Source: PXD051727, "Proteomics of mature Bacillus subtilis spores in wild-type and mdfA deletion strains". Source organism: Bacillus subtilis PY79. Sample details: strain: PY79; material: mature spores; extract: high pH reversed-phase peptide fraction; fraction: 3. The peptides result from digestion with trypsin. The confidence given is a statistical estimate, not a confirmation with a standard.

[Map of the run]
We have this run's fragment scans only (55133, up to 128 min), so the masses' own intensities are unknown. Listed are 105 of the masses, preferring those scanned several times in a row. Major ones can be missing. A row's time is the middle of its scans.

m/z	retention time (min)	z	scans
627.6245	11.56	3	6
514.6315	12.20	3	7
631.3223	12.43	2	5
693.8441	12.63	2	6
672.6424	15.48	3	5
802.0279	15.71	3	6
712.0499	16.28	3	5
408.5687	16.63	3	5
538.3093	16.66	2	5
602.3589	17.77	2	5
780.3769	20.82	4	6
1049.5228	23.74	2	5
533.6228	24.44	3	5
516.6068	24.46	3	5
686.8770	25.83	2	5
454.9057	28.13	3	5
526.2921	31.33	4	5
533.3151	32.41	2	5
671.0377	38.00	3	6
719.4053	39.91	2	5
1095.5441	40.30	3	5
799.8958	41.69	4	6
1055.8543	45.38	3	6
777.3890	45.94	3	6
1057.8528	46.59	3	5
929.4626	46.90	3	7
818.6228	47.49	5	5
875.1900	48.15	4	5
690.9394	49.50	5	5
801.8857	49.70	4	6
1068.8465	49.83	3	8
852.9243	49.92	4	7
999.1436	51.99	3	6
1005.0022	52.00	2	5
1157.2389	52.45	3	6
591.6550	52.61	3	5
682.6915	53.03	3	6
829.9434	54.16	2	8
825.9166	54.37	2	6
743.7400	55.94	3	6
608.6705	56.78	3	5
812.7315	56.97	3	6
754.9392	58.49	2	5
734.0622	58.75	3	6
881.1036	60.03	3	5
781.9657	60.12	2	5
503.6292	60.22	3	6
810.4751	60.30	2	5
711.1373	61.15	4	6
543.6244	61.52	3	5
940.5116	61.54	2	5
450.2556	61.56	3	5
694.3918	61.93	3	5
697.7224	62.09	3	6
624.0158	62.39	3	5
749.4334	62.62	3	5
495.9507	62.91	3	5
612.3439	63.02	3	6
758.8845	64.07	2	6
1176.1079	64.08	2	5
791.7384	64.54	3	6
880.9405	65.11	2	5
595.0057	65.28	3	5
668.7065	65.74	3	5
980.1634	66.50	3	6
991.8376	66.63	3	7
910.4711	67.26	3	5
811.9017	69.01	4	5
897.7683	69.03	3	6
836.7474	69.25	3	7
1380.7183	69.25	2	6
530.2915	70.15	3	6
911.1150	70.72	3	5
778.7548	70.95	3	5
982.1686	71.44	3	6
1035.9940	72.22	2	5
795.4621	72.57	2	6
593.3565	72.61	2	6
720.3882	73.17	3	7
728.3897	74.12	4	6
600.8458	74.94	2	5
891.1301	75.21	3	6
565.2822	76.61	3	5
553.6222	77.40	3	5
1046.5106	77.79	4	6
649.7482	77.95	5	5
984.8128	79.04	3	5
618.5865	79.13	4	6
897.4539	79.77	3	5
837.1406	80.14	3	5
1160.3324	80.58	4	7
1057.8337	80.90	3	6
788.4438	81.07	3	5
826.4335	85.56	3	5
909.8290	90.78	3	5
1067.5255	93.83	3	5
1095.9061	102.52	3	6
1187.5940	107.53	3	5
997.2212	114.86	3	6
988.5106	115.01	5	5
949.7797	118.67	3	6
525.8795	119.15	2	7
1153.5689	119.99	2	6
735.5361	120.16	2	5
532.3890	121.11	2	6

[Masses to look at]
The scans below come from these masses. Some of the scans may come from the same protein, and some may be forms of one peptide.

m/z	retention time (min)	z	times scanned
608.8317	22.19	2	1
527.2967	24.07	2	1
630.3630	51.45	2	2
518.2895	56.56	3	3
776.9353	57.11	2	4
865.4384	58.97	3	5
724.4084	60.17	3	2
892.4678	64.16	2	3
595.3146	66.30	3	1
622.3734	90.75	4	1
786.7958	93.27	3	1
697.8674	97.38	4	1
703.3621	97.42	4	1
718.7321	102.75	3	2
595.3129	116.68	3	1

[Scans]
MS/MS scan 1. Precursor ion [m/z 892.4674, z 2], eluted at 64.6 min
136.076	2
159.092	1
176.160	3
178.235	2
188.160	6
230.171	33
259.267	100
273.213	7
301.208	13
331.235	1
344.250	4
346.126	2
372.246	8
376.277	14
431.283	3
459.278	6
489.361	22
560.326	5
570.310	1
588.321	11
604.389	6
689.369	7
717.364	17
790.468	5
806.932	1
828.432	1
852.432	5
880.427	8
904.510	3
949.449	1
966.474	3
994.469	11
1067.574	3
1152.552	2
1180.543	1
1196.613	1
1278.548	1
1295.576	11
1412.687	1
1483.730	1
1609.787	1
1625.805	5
Explained peaks: 230.171: tag ion, 489.361: y2, 717.364: b5, 376.277: y1, 301.208: b1, 588.321: b4, 1295.576: b9, 994.469: b7, 372.246: b2, 880.427: b6, 273.213: a1, 689.369: a5, 459.278: b3, 604.389: y3, 560.326: a4, 790.468: y4, 852.432: a6, 344.250: a2, 904.510: y5, 966.474: a7, 1067.574: y6, 431.283: a3, 1152.552: a8, 136.076: imm Y, 346.126: internal-SEE, 159.092: imm W, 1278.548: b9-NH3, 1180.543: b8, 1196.613: y7, 570.310: b4-H2O, 1412.687: y9, 1483.730: y10
Best hit: (+229.16)-AASEEYNWDLK(+229.16) - 99%
Protein: 6-phosphogluconate dehydrogenase, NADP(+)-dependent, decarboxylating (gndA, P80859)

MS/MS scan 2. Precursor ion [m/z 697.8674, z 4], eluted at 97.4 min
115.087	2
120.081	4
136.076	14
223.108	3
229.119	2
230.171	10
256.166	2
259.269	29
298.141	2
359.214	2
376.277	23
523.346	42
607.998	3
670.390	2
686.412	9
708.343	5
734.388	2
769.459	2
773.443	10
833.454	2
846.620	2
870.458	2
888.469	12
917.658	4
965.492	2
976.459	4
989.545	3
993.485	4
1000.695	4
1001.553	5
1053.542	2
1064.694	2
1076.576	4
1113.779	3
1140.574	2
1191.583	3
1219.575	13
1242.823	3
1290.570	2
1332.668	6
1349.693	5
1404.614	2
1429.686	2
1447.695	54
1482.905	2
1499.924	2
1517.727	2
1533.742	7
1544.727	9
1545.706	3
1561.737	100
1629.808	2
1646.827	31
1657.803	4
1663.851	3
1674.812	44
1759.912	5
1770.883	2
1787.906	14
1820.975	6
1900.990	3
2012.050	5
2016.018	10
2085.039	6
Explained peaks: 1561.737: b11, 1447.695: b10, 1674.812: b12, 523.346: y2, 1646.827: a12, 376.277: y1, 136.076: imm Y, 1787.906: b13, 1219.575: b8, 888.469: y5, 773.443: y4, 2016.018: b15, 230.171: tag ion, 686.412: y3, 1533.742: a11, 1332.668: b9, 2085.039: b16-H2O, 1759.912: a13, 1001.553: y6, 708.343: b4, 993.485: b6, 976.459: b6-NH3, 1657.803: b12-NH3, 120.081: imm F, 1900.990: b14, 1191.583: a8, 229.119: internal-LD, 1429.686: b10-H2O, 359.214: b1, 870.458: y5-H2O, 1770.883: b13-NH3, 965.492: a6
Best hit: (+229.16)-EAYDREPELDNLLLDSYFK(+229.16) - 99%
Protein: 6-phosphogluconate dehydrogenase, NADP(+)-dependent, decarboxylating (gndA, P80859)

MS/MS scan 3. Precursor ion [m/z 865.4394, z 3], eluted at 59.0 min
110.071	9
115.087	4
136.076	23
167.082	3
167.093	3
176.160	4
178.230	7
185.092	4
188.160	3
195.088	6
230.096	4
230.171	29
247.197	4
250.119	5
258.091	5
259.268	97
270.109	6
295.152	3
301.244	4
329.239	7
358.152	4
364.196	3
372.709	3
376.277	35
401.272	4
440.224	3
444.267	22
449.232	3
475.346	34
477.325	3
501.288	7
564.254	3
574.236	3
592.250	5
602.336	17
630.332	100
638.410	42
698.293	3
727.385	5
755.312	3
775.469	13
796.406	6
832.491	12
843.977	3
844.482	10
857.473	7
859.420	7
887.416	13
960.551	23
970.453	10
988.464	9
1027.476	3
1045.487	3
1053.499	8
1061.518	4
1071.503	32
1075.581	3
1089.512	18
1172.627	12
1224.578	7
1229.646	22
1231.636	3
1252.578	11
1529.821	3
Explained peaks: 630.332: b4, 638.410: y3, 376.277: y1, 475.346: y2, 1071.503: b8-H2O, 230.171: tag ion, 136.076: imm Y, 960.551: y7, 444.267: b2, 1229.646: y10, 1089.512: b8, 602.336: a4, 887.416: b6, 775.469: y4, 832.491: y5, 1172.627: y9, 1252.578: b9, 970.453: b7-H2O, 988.464: b7, 110.071: imm H, 1224.578: a9, 501.288: b3, 329.239: b1, 859.420: a6, 270.109: internal-GPD, 195.088: internal-GH, 727.385: b5, 258.091: internal-PC(+57.02), 1061.518: a8, 358.152: internal-GHY, 230.096: internal-PC(+57.02)-CO, 301.244: a1, 1075.581: y8, 167.093: internal-GH-CO
Best hit: (+229.16)-VDGEPC(+57.02)TTYIGPDGAGHYVK(+229.16) - 99%
Protein: 6-phosphogluconate dehydrogenase, NADP(+)-dependent, decarboxylating (gndA, P80859)

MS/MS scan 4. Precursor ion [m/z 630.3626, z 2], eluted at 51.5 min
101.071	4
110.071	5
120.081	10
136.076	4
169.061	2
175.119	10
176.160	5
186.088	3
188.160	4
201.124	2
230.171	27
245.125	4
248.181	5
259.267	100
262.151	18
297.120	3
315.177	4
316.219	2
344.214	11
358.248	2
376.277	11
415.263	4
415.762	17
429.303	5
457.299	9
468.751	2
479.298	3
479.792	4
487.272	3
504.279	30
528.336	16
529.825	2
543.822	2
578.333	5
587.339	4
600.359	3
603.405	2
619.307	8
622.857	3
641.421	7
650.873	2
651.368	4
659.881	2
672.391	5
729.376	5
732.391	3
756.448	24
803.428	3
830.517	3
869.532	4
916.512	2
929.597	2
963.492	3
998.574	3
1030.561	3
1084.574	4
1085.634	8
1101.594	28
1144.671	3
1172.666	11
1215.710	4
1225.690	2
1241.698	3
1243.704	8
Explained peaks: 504.279: y4, 230.171: tag ion, 756.448: b5, 262.151: y2, 528.336: b3, 344.214: b1, 175.119: y1, 457.299: b2, 619.307: y5, 641.421: b4, 429.303: a2, 245.125: y2-NH3, 869.532: b6, 998.574: b7, 732.391: y6, 803.428: y7, 916.512: y8, 316.219: a1
Best hit: (+229.16)-NLALN(+0.98)IESR - 99%
Protein: 6-phosphogluconate dehydrogenase, NADP(+)-dependent, decarboxylating (gndA, P80859)

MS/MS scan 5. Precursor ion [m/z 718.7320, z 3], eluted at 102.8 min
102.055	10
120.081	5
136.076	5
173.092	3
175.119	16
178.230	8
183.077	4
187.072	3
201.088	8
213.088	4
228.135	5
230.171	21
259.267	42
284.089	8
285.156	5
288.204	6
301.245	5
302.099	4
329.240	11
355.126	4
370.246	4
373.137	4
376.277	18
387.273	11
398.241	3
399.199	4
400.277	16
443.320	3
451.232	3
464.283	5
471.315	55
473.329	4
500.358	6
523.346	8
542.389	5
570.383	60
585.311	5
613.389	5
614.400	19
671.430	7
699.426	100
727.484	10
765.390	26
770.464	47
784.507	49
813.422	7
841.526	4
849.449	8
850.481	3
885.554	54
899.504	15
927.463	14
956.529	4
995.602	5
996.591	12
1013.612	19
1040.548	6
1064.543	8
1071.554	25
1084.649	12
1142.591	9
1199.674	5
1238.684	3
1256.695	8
Compared with scan 2, the neutral mass is about 634.27 Da lighter. The peaks in common include that scan's y1 and y2. Moved by the same mass: scan 2's b8 to 585.311 (b3 here), b10 to 813.422 (b5 here), b11 to 927.463 (b6 here), b12 to 1040.548 (b7 here).
Explained peaks: 230.171: tag ion, 376.277: y1, 927.463: b6, 102.055: imm E, 523.346: y2, 813.422: b5, 1040.548: b7, 120.081: imm F, 585.311: b3, 136.076: imm Y
Best hit: (+229.16)-EPELDNLLLDSYFK(+229.16) - 90%
Protein: 6-phosphogluconate dehydrogenase, NADP(+)-dependent, decarboxylating (gndA, P80859)
Likely also present: (+229.16)-VAAVEAEGDAQTGINIVLR/3 at m/z 719.07, with 175.119: y1, 288.204: y2, 387.273: y3, 400.277: b2, 471.315: b3, 500.358: y4, 570.383: b4, 614.400: y5, 699.426: b5, 727.484: y6, 770.464: b6, 784.507: y7, 885.554: y8, 899.504: b7, 956.529: b8, 1013.612: y9, 1071.554: b9, 1084.649: y10, 1142.591: b10, 1199.674: y11, 1256.695: y12

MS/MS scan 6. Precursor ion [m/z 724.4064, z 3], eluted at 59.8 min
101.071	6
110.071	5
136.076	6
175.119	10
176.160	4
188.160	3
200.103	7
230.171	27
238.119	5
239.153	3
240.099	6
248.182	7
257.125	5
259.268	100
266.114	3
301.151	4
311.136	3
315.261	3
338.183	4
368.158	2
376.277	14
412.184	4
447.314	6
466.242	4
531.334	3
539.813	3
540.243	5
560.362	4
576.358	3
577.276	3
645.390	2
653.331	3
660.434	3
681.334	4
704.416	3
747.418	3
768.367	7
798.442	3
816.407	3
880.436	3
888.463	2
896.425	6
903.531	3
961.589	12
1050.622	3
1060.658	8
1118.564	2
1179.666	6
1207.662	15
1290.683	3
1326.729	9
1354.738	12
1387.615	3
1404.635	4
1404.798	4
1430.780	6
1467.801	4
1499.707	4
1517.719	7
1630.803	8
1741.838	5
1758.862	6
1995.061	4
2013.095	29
Explained peaks: 230.171: tag ion, 1207.662: b7, 376.277: y1, 1354.738: b8, 1326.729: a8, 447.314: y2, 1179.666: a7, 101.071: imm Q, 576.358: y3, 539.813: b6 2+, 704.416: y4, 798.442: b10 2+
Best hit: (+229.16)-SSSK(+229.16)TEEFLQEAK(+229.16) - 90%
Protein: 6-phosphogluconate dehydrogenase, NADP(+)-dependent, decarboxylating (gndA, P80859)

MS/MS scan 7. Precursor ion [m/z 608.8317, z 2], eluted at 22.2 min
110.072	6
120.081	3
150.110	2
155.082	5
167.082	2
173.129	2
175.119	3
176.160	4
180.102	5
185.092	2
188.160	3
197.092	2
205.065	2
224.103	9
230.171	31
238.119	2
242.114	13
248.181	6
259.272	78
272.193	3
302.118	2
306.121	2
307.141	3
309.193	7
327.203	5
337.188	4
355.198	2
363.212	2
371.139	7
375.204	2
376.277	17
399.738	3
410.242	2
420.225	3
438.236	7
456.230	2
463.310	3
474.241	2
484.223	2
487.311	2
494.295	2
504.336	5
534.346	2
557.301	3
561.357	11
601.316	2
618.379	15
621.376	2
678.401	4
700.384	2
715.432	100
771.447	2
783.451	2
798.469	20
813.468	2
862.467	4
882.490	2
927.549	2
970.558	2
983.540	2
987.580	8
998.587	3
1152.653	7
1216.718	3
Explained peaks: 715.432: y5, 230.171: tag ion, 798.469: y6-CH4SO, 376.277: y1, 618.379: y4, 242.114: b3, 561.357: y3, 224.103: b3-H2O, 438.236: b5-CH4SO, 155.082: b2, 327.203: a4, 504.336: y2, 337.188: b4-H2O, 862.467: y6, 998.587: y8-CH4SO, 487.311: y2-NH3, 302.118: internal-M(+15.99)PG, 167.082: internal-PS-H2O, 484.223: b5-H2O, 185.092: internal-PS, 355.198: b4
Best hit: GPSIM(+15.99)PGGQK(+229.16) - 99%
Protein: 6-phosphogluconate dehydrogenase, NADP(+)-dependent, decarboxylating (gndA, P80859)

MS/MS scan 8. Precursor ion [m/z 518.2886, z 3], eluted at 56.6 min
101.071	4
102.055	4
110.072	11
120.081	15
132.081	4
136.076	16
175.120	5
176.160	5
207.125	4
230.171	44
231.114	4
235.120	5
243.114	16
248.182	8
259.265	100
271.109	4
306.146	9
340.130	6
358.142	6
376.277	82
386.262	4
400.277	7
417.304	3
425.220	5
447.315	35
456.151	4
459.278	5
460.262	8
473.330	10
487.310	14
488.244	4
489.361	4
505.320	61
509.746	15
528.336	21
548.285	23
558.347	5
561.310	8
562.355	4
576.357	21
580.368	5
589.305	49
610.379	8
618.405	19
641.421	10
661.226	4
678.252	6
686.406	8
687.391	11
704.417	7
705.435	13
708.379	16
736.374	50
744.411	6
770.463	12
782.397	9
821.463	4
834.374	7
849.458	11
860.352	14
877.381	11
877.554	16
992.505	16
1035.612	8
Relative to scan 6, the neutral mass is about 618.35 Da lighter. Recurring here: that scan's y1, y2, y3 and y4. Shifted by that mass: that scan's b7 to 589.305 (b3 here), b8 to 736.374 (b4 here).
Explained peaks: 376.277: y1, 736.374: b4, 589.305: b3, 230.171: tag ion, 447.315: y2, 576.357: y3, 708.379: a4, 120.081: imm F, 687.391: y4-NH3, 849.458: b5, 460.262: b2, 561.310: a3, 686.406: y4-H2O, 704.417: y4, 558.347: y3-H2O, 102.055: imm E, 101.071: imm Q, 821.463: a5
Best hit: (+229.16)-TEEFLQEAK(+229.16) - 90%
Protein: 6-phosphogluconate dehydrogenase, NADP(+)-dependent, decarboxylating (gndA, P80859)

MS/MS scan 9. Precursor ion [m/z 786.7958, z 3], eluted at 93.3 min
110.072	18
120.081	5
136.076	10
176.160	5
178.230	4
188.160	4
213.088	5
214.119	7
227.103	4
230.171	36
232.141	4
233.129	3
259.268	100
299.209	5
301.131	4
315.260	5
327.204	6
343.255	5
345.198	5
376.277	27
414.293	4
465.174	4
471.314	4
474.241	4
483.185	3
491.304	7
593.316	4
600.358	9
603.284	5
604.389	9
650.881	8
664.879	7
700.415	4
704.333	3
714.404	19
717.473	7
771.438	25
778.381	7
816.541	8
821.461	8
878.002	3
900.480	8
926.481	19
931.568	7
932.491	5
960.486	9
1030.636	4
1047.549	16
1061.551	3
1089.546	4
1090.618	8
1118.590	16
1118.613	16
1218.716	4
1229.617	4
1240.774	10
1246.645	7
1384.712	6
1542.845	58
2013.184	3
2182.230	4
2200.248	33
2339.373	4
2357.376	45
Explained peaks: 1542.845: b10, 230.171: tag ion, 376.277: y1, 1118.613: b6, 1240.774: y9, 604.389: y3, 1090.618: a6, 816.541: y5, 821.461: b11 2+, 491.304: y2, 931.568: y6, 717.473: y4, 664.879: b8 2+, 345.198: b1, 603.284: b3, 1030.636: y7, 474.241: b2, 878.002: b12 2+, 704.333: b4
Best hit: (+229.16)-DEETGK(+229.16)PLVDVILDK(+229.16) - 99%
Protein: 6-phosphogluconate dehydrogenase, NADP(+)-dependent, decarboxylating (gndA, P80859)

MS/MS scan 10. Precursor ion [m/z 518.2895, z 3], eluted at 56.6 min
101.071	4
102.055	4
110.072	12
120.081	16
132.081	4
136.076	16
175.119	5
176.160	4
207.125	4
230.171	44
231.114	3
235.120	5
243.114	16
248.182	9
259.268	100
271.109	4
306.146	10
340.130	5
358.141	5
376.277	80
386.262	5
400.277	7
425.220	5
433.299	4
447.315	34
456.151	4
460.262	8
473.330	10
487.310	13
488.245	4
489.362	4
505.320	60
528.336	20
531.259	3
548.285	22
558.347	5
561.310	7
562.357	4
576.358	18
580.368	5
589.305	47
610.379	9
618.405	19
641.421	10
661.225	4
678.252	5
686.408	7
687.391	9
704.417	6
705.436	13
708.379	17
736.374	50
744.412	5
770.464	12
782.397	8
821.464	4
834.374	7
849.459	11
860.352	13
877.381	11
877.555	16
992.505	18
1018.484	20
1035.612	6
Same precursor as scan 8 and at about the same time. Shared peaks include scan 8's b2, b3, b4, b5, y1, y2, y3 and y4.
Explained peaks: 376.277: y1, 736.374: b4, 589.305: b3, 230.171: tag ion, 447.315: y2, 576.358: y3, 708.379: a4, 120.081: imm F, 849.459: b5, 687.391: y4-NH3, 460.262: b2, 561.310: a3, 686.408: y4-H2O, 704.417: y4, 558.347: y3-H2O, 101.071: imm Q, 102.055: imm E, 821.464: a5
Best hit: (+229.16)-TEEFLQEAK(+229.16) - 90%
Protein: 6-phosphogluconate dehydrogenase, NADP(+)-dependent, decarboxylating (gndA, P80859)

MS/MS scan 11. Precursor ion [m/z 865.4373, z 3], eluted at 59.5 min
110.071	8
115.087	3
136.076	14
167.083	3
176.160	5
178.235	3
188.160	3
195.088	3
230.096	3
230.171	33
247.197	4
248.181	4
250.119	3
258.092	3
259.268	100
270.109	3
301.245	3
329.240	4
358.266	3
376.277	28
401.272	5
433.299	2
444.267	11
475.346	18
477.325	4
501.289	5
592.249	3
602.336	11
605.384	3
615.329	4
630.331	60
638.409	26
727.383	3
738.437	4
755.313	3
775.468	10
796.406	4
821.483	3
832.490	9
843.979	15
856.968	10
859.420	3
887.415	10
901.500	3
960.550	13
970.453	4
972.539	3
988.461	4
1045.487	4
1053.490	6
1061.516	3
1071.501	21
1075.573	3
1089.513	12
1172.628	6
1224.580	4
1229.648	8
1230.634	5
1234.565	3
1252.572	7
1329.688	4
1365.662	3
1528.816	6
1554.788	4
The same precursor as scan 3. The peaks in common include that scan's y2, y3, y4, y5, y7, y8, y9 and y10.
Explained peaks: 630.331: b4, 230.171: tag ion, 376.277: y1, 638.409: y3, 1071.501: b8-H2O, 475.346: y2, 136.076: imm Y, 960.550: y7, 1089.513: b8, 602.336: a4, 444.267: b2, 775.468: y4, 887.415: b6, 832.490: y5, 1229.648: y10, 110.071: imm H, 1252.572: b9, 1172.628: y9, 501.289: b3, 970.453: b7-H2O, 988.461: b7, 1224.580: a9, 329.240: b1, 615.329: y10 2+, 859.420: a6, 230.096: internal-PC(+57.02)-CO, 258.092: internal-PC(+57.02), 301.245: a1, 1234.565: b9-H2O, 270.109: internal-GPD, 358.266: y1-H2O, 1365.662: b10, 1075.573: y8, 195.088: internal-GH, 727.383: b5, 1061.516: a8
Best hit: (+229.16)-VDGEPC(+57.02)TTYIGPDGAGHYVK(+229.16) - 99%
Protein: 6-phosphogluconate dehydrogenase, NADP(+)-dependent, decarboxylating (gndA, P80859)

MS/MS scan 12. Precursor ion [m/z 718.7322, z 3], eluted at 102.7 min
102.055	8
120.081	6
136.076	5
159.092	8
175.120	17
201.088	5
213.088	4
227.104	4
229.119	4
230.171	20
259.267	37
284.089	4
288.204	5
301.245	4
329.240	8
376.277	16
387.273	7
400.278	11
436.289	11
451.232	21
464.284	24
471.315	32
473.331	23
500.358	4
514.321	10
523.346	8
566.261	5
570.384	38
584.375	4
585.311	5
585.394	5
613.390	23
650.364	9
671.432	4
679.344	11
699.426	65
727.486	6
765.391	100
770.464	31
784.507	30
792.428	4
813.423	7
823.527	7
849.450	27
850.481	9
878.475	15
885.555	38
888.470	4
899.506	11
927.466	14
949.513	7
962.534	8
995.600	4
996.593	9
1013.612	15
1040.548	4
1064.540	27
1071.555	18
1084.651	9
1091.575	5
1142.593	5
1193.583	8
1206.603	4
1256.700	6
Same precursor as scan 5 and at about the same time. The peaks in common include scan 5's b3, b5, b6, b7, y1 and y2.
Explained peaks: 230.171: tag ion, 376.277: y1, 927.466: b6, 523.346: y2, 102.055: imm E, 813.423: b5, 120.081: imm F, 585.311: b3, 136.076: imm Y, 1040.548: b7, 888.470: y5
Best hit: (+229.16)-EPELDNLLLDSYFK(+229.16) - 90%
Protein: 6-phosphogluconate dehydrogenase, NADP(+)-dependent, decarboxylating (gndA, P80859)
Likely also present: (+229.16)-VAAVEAEGDAQTGINIVLR/3 at m/z 719.07, with 175.120: y1, 288.204: y2, 387.273: y3, 400.278: b2, 471.315: b3, 500.358: y4, 570.384: b4, 699.426: b5, 727.486: y6, 770.464: b6, 784.507: y7, 885.555: y8, 899.506: b7, 1013.612: y9, 1071.555: b9, 1084.651: y10, 1142.593: b10, 1256.700: y12

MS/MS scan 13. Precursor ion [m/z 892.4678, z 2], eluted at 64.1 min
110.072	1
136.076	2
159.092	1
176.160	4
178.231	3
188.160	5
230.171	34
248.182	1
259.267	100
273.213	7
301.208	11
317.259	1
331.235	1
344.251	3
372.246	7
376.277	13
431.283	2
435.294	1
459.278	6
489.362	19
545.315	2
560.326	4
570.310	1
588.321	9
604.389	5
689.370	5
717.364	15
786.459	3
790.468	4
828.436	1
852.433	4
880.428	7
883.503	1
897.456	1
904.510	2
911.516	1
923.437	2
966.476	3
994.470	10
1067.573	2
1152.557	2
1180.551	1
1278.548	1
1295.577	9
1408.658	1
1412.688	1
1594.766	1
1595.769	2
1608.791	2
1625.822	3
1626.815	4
The same precursor as scan 1. Shared peaks include that scan's b9, y1, y2, y3, y4, y5, y6 and y9.
Explained peaks: 230.171: tag ion, 489.362: y2, 717.364: b5, 376.277: y1, 301.208: b1, 994.470: b7, 1295.577: b9, 588.321: b4, 273.213: a1, 372.246: b2, 880.428: b6, 459.278: b3, 689.370: a5, 604.389: y3, 790.468: y4, 852.433: a6, 560.326: a4, 344.251: a2, 966.476: a7, 904.510: y5, 1067.573: y6, 431.283: a3, 136.076: imm Y, 1152.557: a8, 1180.551: b8, 159.092: imm W, 1278.548: b9-NH3, 1408.658: b10, 570.310: b4-H2O, 1412.688: y9
Best hit: (+229.16)-AASEEYNWDLK(+229.16) - 99%
Protein: 6-phosphogluconate dehydrogenase, NADP(+)-dependent, decarboxylating (gndA, P80859)

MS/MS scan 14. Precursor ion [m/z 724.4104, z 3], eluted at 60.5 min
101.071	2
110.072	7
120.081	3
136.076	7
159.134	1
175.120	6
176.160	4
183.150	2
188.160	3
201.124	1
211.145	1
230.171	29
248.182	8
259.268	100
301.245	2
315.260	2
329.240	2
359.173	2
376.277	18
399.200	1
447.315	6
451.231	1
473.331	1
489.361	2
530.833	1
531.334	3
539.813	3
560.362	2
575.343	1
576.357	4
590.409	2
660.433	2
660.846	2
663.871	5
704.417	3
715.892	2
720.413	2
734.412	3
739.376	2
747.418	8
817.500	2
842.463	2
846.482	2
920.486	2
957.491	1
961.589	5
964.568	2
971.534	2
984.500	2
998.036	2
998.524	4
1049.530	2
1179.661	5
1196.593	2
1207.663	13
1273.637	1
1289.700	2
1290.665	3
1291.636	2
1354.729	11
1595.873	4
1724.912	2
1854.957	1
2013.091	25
Same precursor as scan 6. The peaks in common include that scan's b6 2+, b7, b8, y1, y2, y3 and y4.
Explained peaks: 230.171: tag ion, 376.277: y1, 1207.663: b7, 1354.729: b8, 447.315: y2, 1179.661: a7, 1595.873: b10, 576.357: y3, 704.417: y4, 539.813: b6 2+, 120.081: imm F, 734.412: b9 2+, 1724.912: b11, 101.071: imm Q, 817.500: y5, 964.568: y6
Best hit: (+229.16)-SSSK(+229.16)TEEFLQEAK(+229.16) - 99%
Protein: 6-phosphogluconate dehydrogenase, NADP(+)-dependent, decarboxylating (gndA, P80859)

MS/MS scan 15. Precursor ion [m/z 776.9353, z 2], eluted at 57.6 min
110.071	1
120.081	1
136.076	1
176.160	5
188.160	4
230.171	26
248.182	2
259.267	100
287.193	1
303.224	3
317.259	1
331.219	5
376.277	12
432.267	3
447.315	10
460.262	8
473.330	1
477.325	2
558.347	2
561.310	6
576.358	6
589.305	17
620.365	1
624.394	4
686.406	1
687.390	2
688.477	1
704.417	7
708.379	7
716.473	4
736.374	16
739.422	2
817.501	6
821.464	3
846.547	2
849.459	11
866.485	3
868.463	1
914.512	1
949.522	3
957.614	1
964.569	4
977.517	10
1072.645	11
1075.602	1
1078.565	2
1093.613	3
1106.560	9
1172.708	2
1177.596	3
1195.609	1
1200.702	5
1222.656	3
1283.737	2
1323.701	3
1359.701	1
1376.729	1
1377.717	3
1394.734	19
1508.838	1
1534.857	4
Same neutral mass as scan 10, at another charge. Shared peaks include that scan's b2, b3, b4, b5, y1, y2, y3 and y4.
Explained peaks: 230.171: tag ion, 589.305: b3, 736.374: b4, 376.277: y1, 849.459: b5, 977.517: b6, 447.315: y2, 1106.560: b7, 460.262: b2, 708.379: a4, 704.417: y4, 817.501: y5, 576.358: y3, 561.310: a3, 331.219: b1, 964.569: y6, 821.464: a5, 1177.596: b8, 432.267: a2, 303.224: a1, 1093.613: y7, 949.522: a6, 1222.656: y8, 687.390: y4-NH3, 1078.565: a7, 558.347: y3-H2O, 120.081: imm F, 1075.602: y7-H2O, 686.406: y4-H2O
Best hit: (+229.16)-TEEFLQEAK(+229.16) - 99%
Protein: 6-phosphogluconate dehydrogenase, NADP(+)-dependent, decarboxylating (gndA, P80859)

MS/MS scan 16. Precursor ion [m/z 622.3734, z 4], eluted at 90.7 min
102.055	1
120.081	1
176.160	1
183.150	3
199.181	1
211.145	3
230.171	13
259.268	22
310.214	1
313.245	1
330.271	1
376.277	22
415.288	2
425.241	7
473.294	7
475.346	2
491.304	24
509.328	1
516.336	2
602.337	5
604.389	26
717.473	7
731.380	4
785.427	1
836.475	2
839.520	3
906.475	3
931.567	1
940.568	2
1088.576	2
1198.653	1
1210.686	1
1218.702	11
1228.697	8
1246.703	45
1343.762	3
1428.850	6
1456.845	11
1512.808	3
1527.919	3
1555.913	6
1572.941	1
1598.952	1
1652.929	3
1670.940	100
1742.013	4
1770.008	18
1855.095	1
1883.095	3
Against scan 9, this peptide measures about 128.10 Da heavier. Shared peaks include scan 9's y1, y2, y3, y4 and y6. Moved by the same mass: scan 9's b1 to 473.294 (b2 here), b2 to 602.337 (b3 here), b3 to 731.380 (b4 here), b6 to 1246.703 (b7 here), b10 to 1670.940 (b11 here).
Explained peaks: 1670.940: b11, 1246.703: b7, 604.389: y3, 491.304: y2, 376.277: y1, 1770.008: b12, 230.171: tag ion, 1456.845: b9, 1228.697: b7-H2O, 717.473: y4, 473.294: b2, 425.241: internal-PLVD, 1555.913: b10, 1428.850: a9, 602.337: b3, 1742.013: a12, 731.380: b4, 183.150: internal-PL-CO, 1527.919: a10, 211.145: internal-PL, 1883.095: b13, 1652.929: b11-H2O, 1343.762: b8, 516.336: internal-TGK(+229.16), 415.288: internal-GK(+229.16), 102.055: imm E, 310.214: internal-PLV, 330.271: a1, 931.567: y6, 1855.095: a13
Best hit: K(+229.16)DEETGK(+229.16)PLVDVILDK(+229.16) - 95%
Protein: 6-phosphogluconate dehydrogenase, NADP(+)-dependent, decarboxylating (gndA, P80859)

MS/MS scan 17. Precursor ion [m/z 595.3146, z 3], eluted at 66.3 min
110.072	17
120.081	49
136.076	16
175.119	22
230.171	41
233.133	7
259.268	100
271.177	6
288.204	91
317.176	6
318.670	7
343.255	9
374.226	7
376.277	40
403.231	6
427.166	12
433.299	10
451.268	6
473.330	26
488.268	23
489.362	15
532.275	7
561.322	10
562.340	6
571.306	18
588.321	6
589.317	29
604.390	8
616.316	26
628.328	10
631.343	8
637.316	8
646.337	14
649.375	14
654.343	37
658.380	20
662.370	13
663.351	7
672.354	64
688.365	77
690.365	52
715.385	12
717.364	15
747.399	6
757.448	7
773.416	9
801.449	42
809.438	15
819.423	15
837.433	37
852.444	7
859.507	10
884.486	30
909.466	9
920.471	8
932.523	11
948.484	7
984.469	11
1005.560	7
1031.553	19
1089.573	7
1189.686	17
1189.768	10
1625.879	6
Same neutral mass as scan 13, in a different charge state, but 2 min later. Shared peaks include that scan's b4, b5, y1, y2 and y3.
Explained peaks: 230.171: tag ion, 376.277: y1, 589.317: prec-H2O 3+, 136.076: imm Y, 489.362: y2, 717.364: b5, 604.390: y3, 588.321: b4
Best hit: (+229.16)-AASEEYNWDLK(+229.16) - 90%
Protein: 6-phosphogluconate dehydrogenase, NADP(+)-dependent, decarboxylating (gndA, P80859)
Likely also present: (+229.16)-SGNTTFM(+15.99)IGVEDIR/3 at m/z 595.64, with 175.119: y1, 288.204: y2, 374.226: b2, 403.231: y3, 488.268: b3, 532.275: y4, 631.343: y5, 688.365: y6, 690.365: b5, 801.449: y7, 837.433: b6, 948.484: y8, 984.469: b7

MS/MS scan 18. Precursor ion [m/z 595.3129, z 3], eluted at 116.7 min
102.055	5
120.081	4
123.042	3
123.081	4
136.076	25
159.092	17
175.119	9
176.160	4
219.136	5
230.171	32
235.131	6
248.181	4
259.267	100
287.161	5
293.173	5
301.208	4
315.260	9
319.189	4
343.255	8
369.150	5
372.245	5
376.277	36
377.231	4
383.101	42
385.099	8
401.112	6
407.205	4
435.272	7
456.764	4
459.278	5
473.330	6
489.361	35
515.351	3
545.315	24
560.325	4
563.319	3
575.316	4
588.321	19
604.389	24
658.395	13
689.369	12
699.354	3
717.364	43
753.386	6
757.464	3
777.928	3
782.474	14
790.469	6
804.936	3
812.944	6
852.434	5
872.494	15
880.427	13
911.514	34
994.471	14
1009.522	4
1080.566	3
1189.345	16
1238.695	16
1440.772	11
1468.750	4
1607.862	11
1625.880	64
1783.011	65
The same neutral mass as scan 1, in a different charge state, but 52 min later. Shared peaks include scan 1's b4, b5, b6, b7, y1, y2, y3 and y4.
Explained peaks: 717.364: b5, 376.277: y1, 489.361: y2, 230.171: tag ion, 136.076: imm Y, 604.389: y3, 588.321: b4, 159.092: imm W, 994.471: b7, 880.427: b6, 689.369: a5, 790.469: y4, 852.434: a6, 459.278: b3, 102.055: imm E, 372.245: b2, 301.208: b1, 560.325: a4, 699.354: b5-H2O
Best hit: (+229.16)-AASEEYNWDLK(+229.16) - 99%
Protein: 6-phosphogluconate dehydrogenase, NADP(+)-dependent, decarboxylating (gndA, P80859)

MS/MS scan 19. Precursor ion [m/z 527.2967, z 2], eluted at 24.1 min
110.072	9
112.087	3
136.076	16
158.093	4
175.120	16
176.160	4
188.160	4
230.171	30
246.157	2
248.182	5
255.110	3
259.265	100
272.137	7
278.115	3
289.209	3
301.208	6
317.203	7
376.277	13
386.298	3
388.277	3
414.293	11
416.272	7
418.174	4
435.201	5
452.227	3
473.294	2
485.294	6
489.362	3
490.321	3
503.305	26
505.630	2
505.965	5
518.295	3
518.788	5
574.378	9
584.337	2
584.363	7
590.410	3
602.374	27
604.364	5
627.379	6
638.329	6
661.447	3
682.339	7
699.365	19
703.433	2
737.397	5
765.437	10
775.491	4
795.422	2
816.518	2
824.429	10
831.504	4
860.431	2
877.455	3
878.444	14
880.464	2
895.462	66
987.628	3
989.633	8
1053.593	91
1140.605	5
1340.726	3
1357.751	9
Explained peaks: 1053.593: prec, 230.171: tag ion, 602.374: b4, 503.305: b3, 175.120: y1, 136.076: imm Y, 765.437: b5, 574.378: a4, 317.203: b1, 584.363: b4-H2O, 272.137: y2-NH3, 416.272: b2, 638.329: y5, 485.294: b3-H2O, 737.397: y6, 435.201: y3-NH3, 518.788: prec-NH3 2+, 158.093: y1-NH3, 388.277: a2, 452.227: y3, 518.295: prec-H2O 2+, 289.209: a1, 112.087: imm R-NH3
Best hit: (+229.16)-SVSVYNR - 99%
Protein: 6-phosphogluconate dehydrogenase, NADP(+)-dependent, decarboxylating (gndA, P80859)

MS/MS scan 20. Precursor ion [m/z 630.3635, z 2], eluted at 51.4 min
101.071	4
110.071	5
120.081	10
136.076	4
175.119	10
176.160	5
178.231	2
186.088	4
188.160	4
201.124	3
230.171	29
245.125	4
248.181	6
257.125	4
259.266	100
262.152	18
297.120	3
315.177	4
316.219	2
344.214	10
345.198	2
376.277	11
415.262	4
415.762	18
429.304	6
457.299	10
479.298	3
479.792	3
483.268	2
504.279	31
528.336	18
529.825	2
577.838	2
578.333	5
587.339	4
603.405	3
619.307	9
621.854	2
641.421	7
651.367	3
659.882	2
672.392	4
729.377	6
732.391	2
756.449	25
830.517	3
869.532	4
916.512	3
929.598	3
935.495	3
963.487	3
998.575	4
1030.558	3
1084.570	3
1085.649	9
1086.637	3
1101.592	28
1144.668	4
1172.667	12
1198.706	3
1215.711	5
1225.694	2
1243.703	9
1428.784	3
The same precursor as scan 4 and at about the same time. The peaks in common include scan 4's b6, b7, y1, y2, y4, y5, y6 and y8.
Explained peaks: 504.279: y4, 230.171: tag ion, 756.449: b5, 262.152: y2, 528.336: b3, 344.214: b1, 457.299: b2, 175.119: y1, 619.307: y5, 641.421: b4, 429.304: a2, 869.532: b6, 245.125: y2-NH3, 998.575: b7, 916.512: y8, 621.854: prec-NH3 2+, 316.219: a1, 732.391: y6
Best hit: (+229.16)-NLALN(+0.98)IESR - 99%
Protein: 6-phosphogluconate dehydrogenase, NADP(+)-dependent, decarboxylating (gndA, P80859)

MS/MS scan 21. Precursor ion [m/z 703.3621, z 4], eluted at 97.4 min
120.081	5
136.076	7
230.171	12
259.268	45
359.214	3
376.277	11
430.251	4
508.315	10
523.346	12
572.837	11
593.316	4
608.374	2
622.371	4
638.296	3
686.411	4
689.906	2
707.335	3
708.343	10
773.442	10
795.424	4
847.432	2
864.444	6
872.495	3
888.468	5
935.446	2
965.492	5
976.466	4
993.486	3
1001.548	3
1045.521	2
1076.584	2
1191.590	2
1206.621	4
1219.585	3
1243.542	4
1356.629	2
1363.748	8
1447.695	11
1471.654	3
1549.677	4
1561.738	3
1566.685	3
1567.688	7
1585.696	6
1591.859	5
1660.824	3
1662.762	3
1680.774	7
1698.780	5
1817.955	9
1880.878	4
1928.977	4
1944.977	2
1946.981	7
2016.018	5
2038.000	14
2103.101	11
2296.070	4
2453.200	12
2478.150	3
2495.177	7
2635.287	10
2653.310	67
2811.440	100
Explained peaks: -
Best hit: no confident match

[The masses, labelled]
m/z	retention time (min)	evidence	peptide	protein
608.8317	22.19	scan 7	GPSIM(+15.99)PGGQK(+229.16)	gndA
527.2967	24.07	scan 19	(+229.16)-SVSVYNR	gndA
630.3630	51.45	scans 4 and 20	(+229.16)-NLALN(+0.98)IESR	gndA
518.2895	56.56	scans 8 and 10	(+229.16)-TEEFLQEAK(+229.16)	gndA
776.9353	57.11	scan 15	(+229.16)-TEEFLQEAK(+229.16)	gndA
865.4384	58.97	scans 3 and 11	(+229.16)-VDGEPC(+57.02)TTYIGPDGAGHYVK(+229.16)	gndA
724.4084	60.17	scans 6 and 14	(+229.16)-SSSK(+229.16)TEEFLQEAK(+229.16)	gndA
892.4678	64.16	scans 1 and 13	(+229.16)-AASEEYNWDLK(+229.16)	gndA
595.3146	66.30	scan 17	(+229.16)-AASEEYNWDLK(+229.16)	gndA
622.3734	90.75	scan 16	K(+229.16)DEETGK(+229.16)PLVDVILDK(+229.16)	gndA
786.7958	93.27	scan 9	(+229.16)-DEETGK(+229.16)PLVDVILDK(+229.16)	gndA
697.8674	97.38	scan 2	(+229.16)-EAYDREPELDNLLLDSYFK(+229.16)	gndA
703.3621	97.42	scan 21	unknown	-
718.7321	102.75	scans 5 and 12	(+229.16)-EPELDNLLLDSYFK(+229.16)	gndA
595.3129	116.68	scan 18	(+229.16)-AASEEYNWDLK(+229.16)	gndA

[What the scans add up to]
- Scans 1, 2, 3, 4, 5, 6, 7, 8, 9, 10, 11, 12, 13, 14, 15, 16, 17, 18, 19 and 20: 11 peptides of 6-phosphogluconate dehydrogenase, NADP(+)-dependent, decarboxylating (gndA, P80859). These scans cover residues 17-25, 28-47, 137-146, 163-182, 241-256, 343-353 and 377-395 of its 469 residues.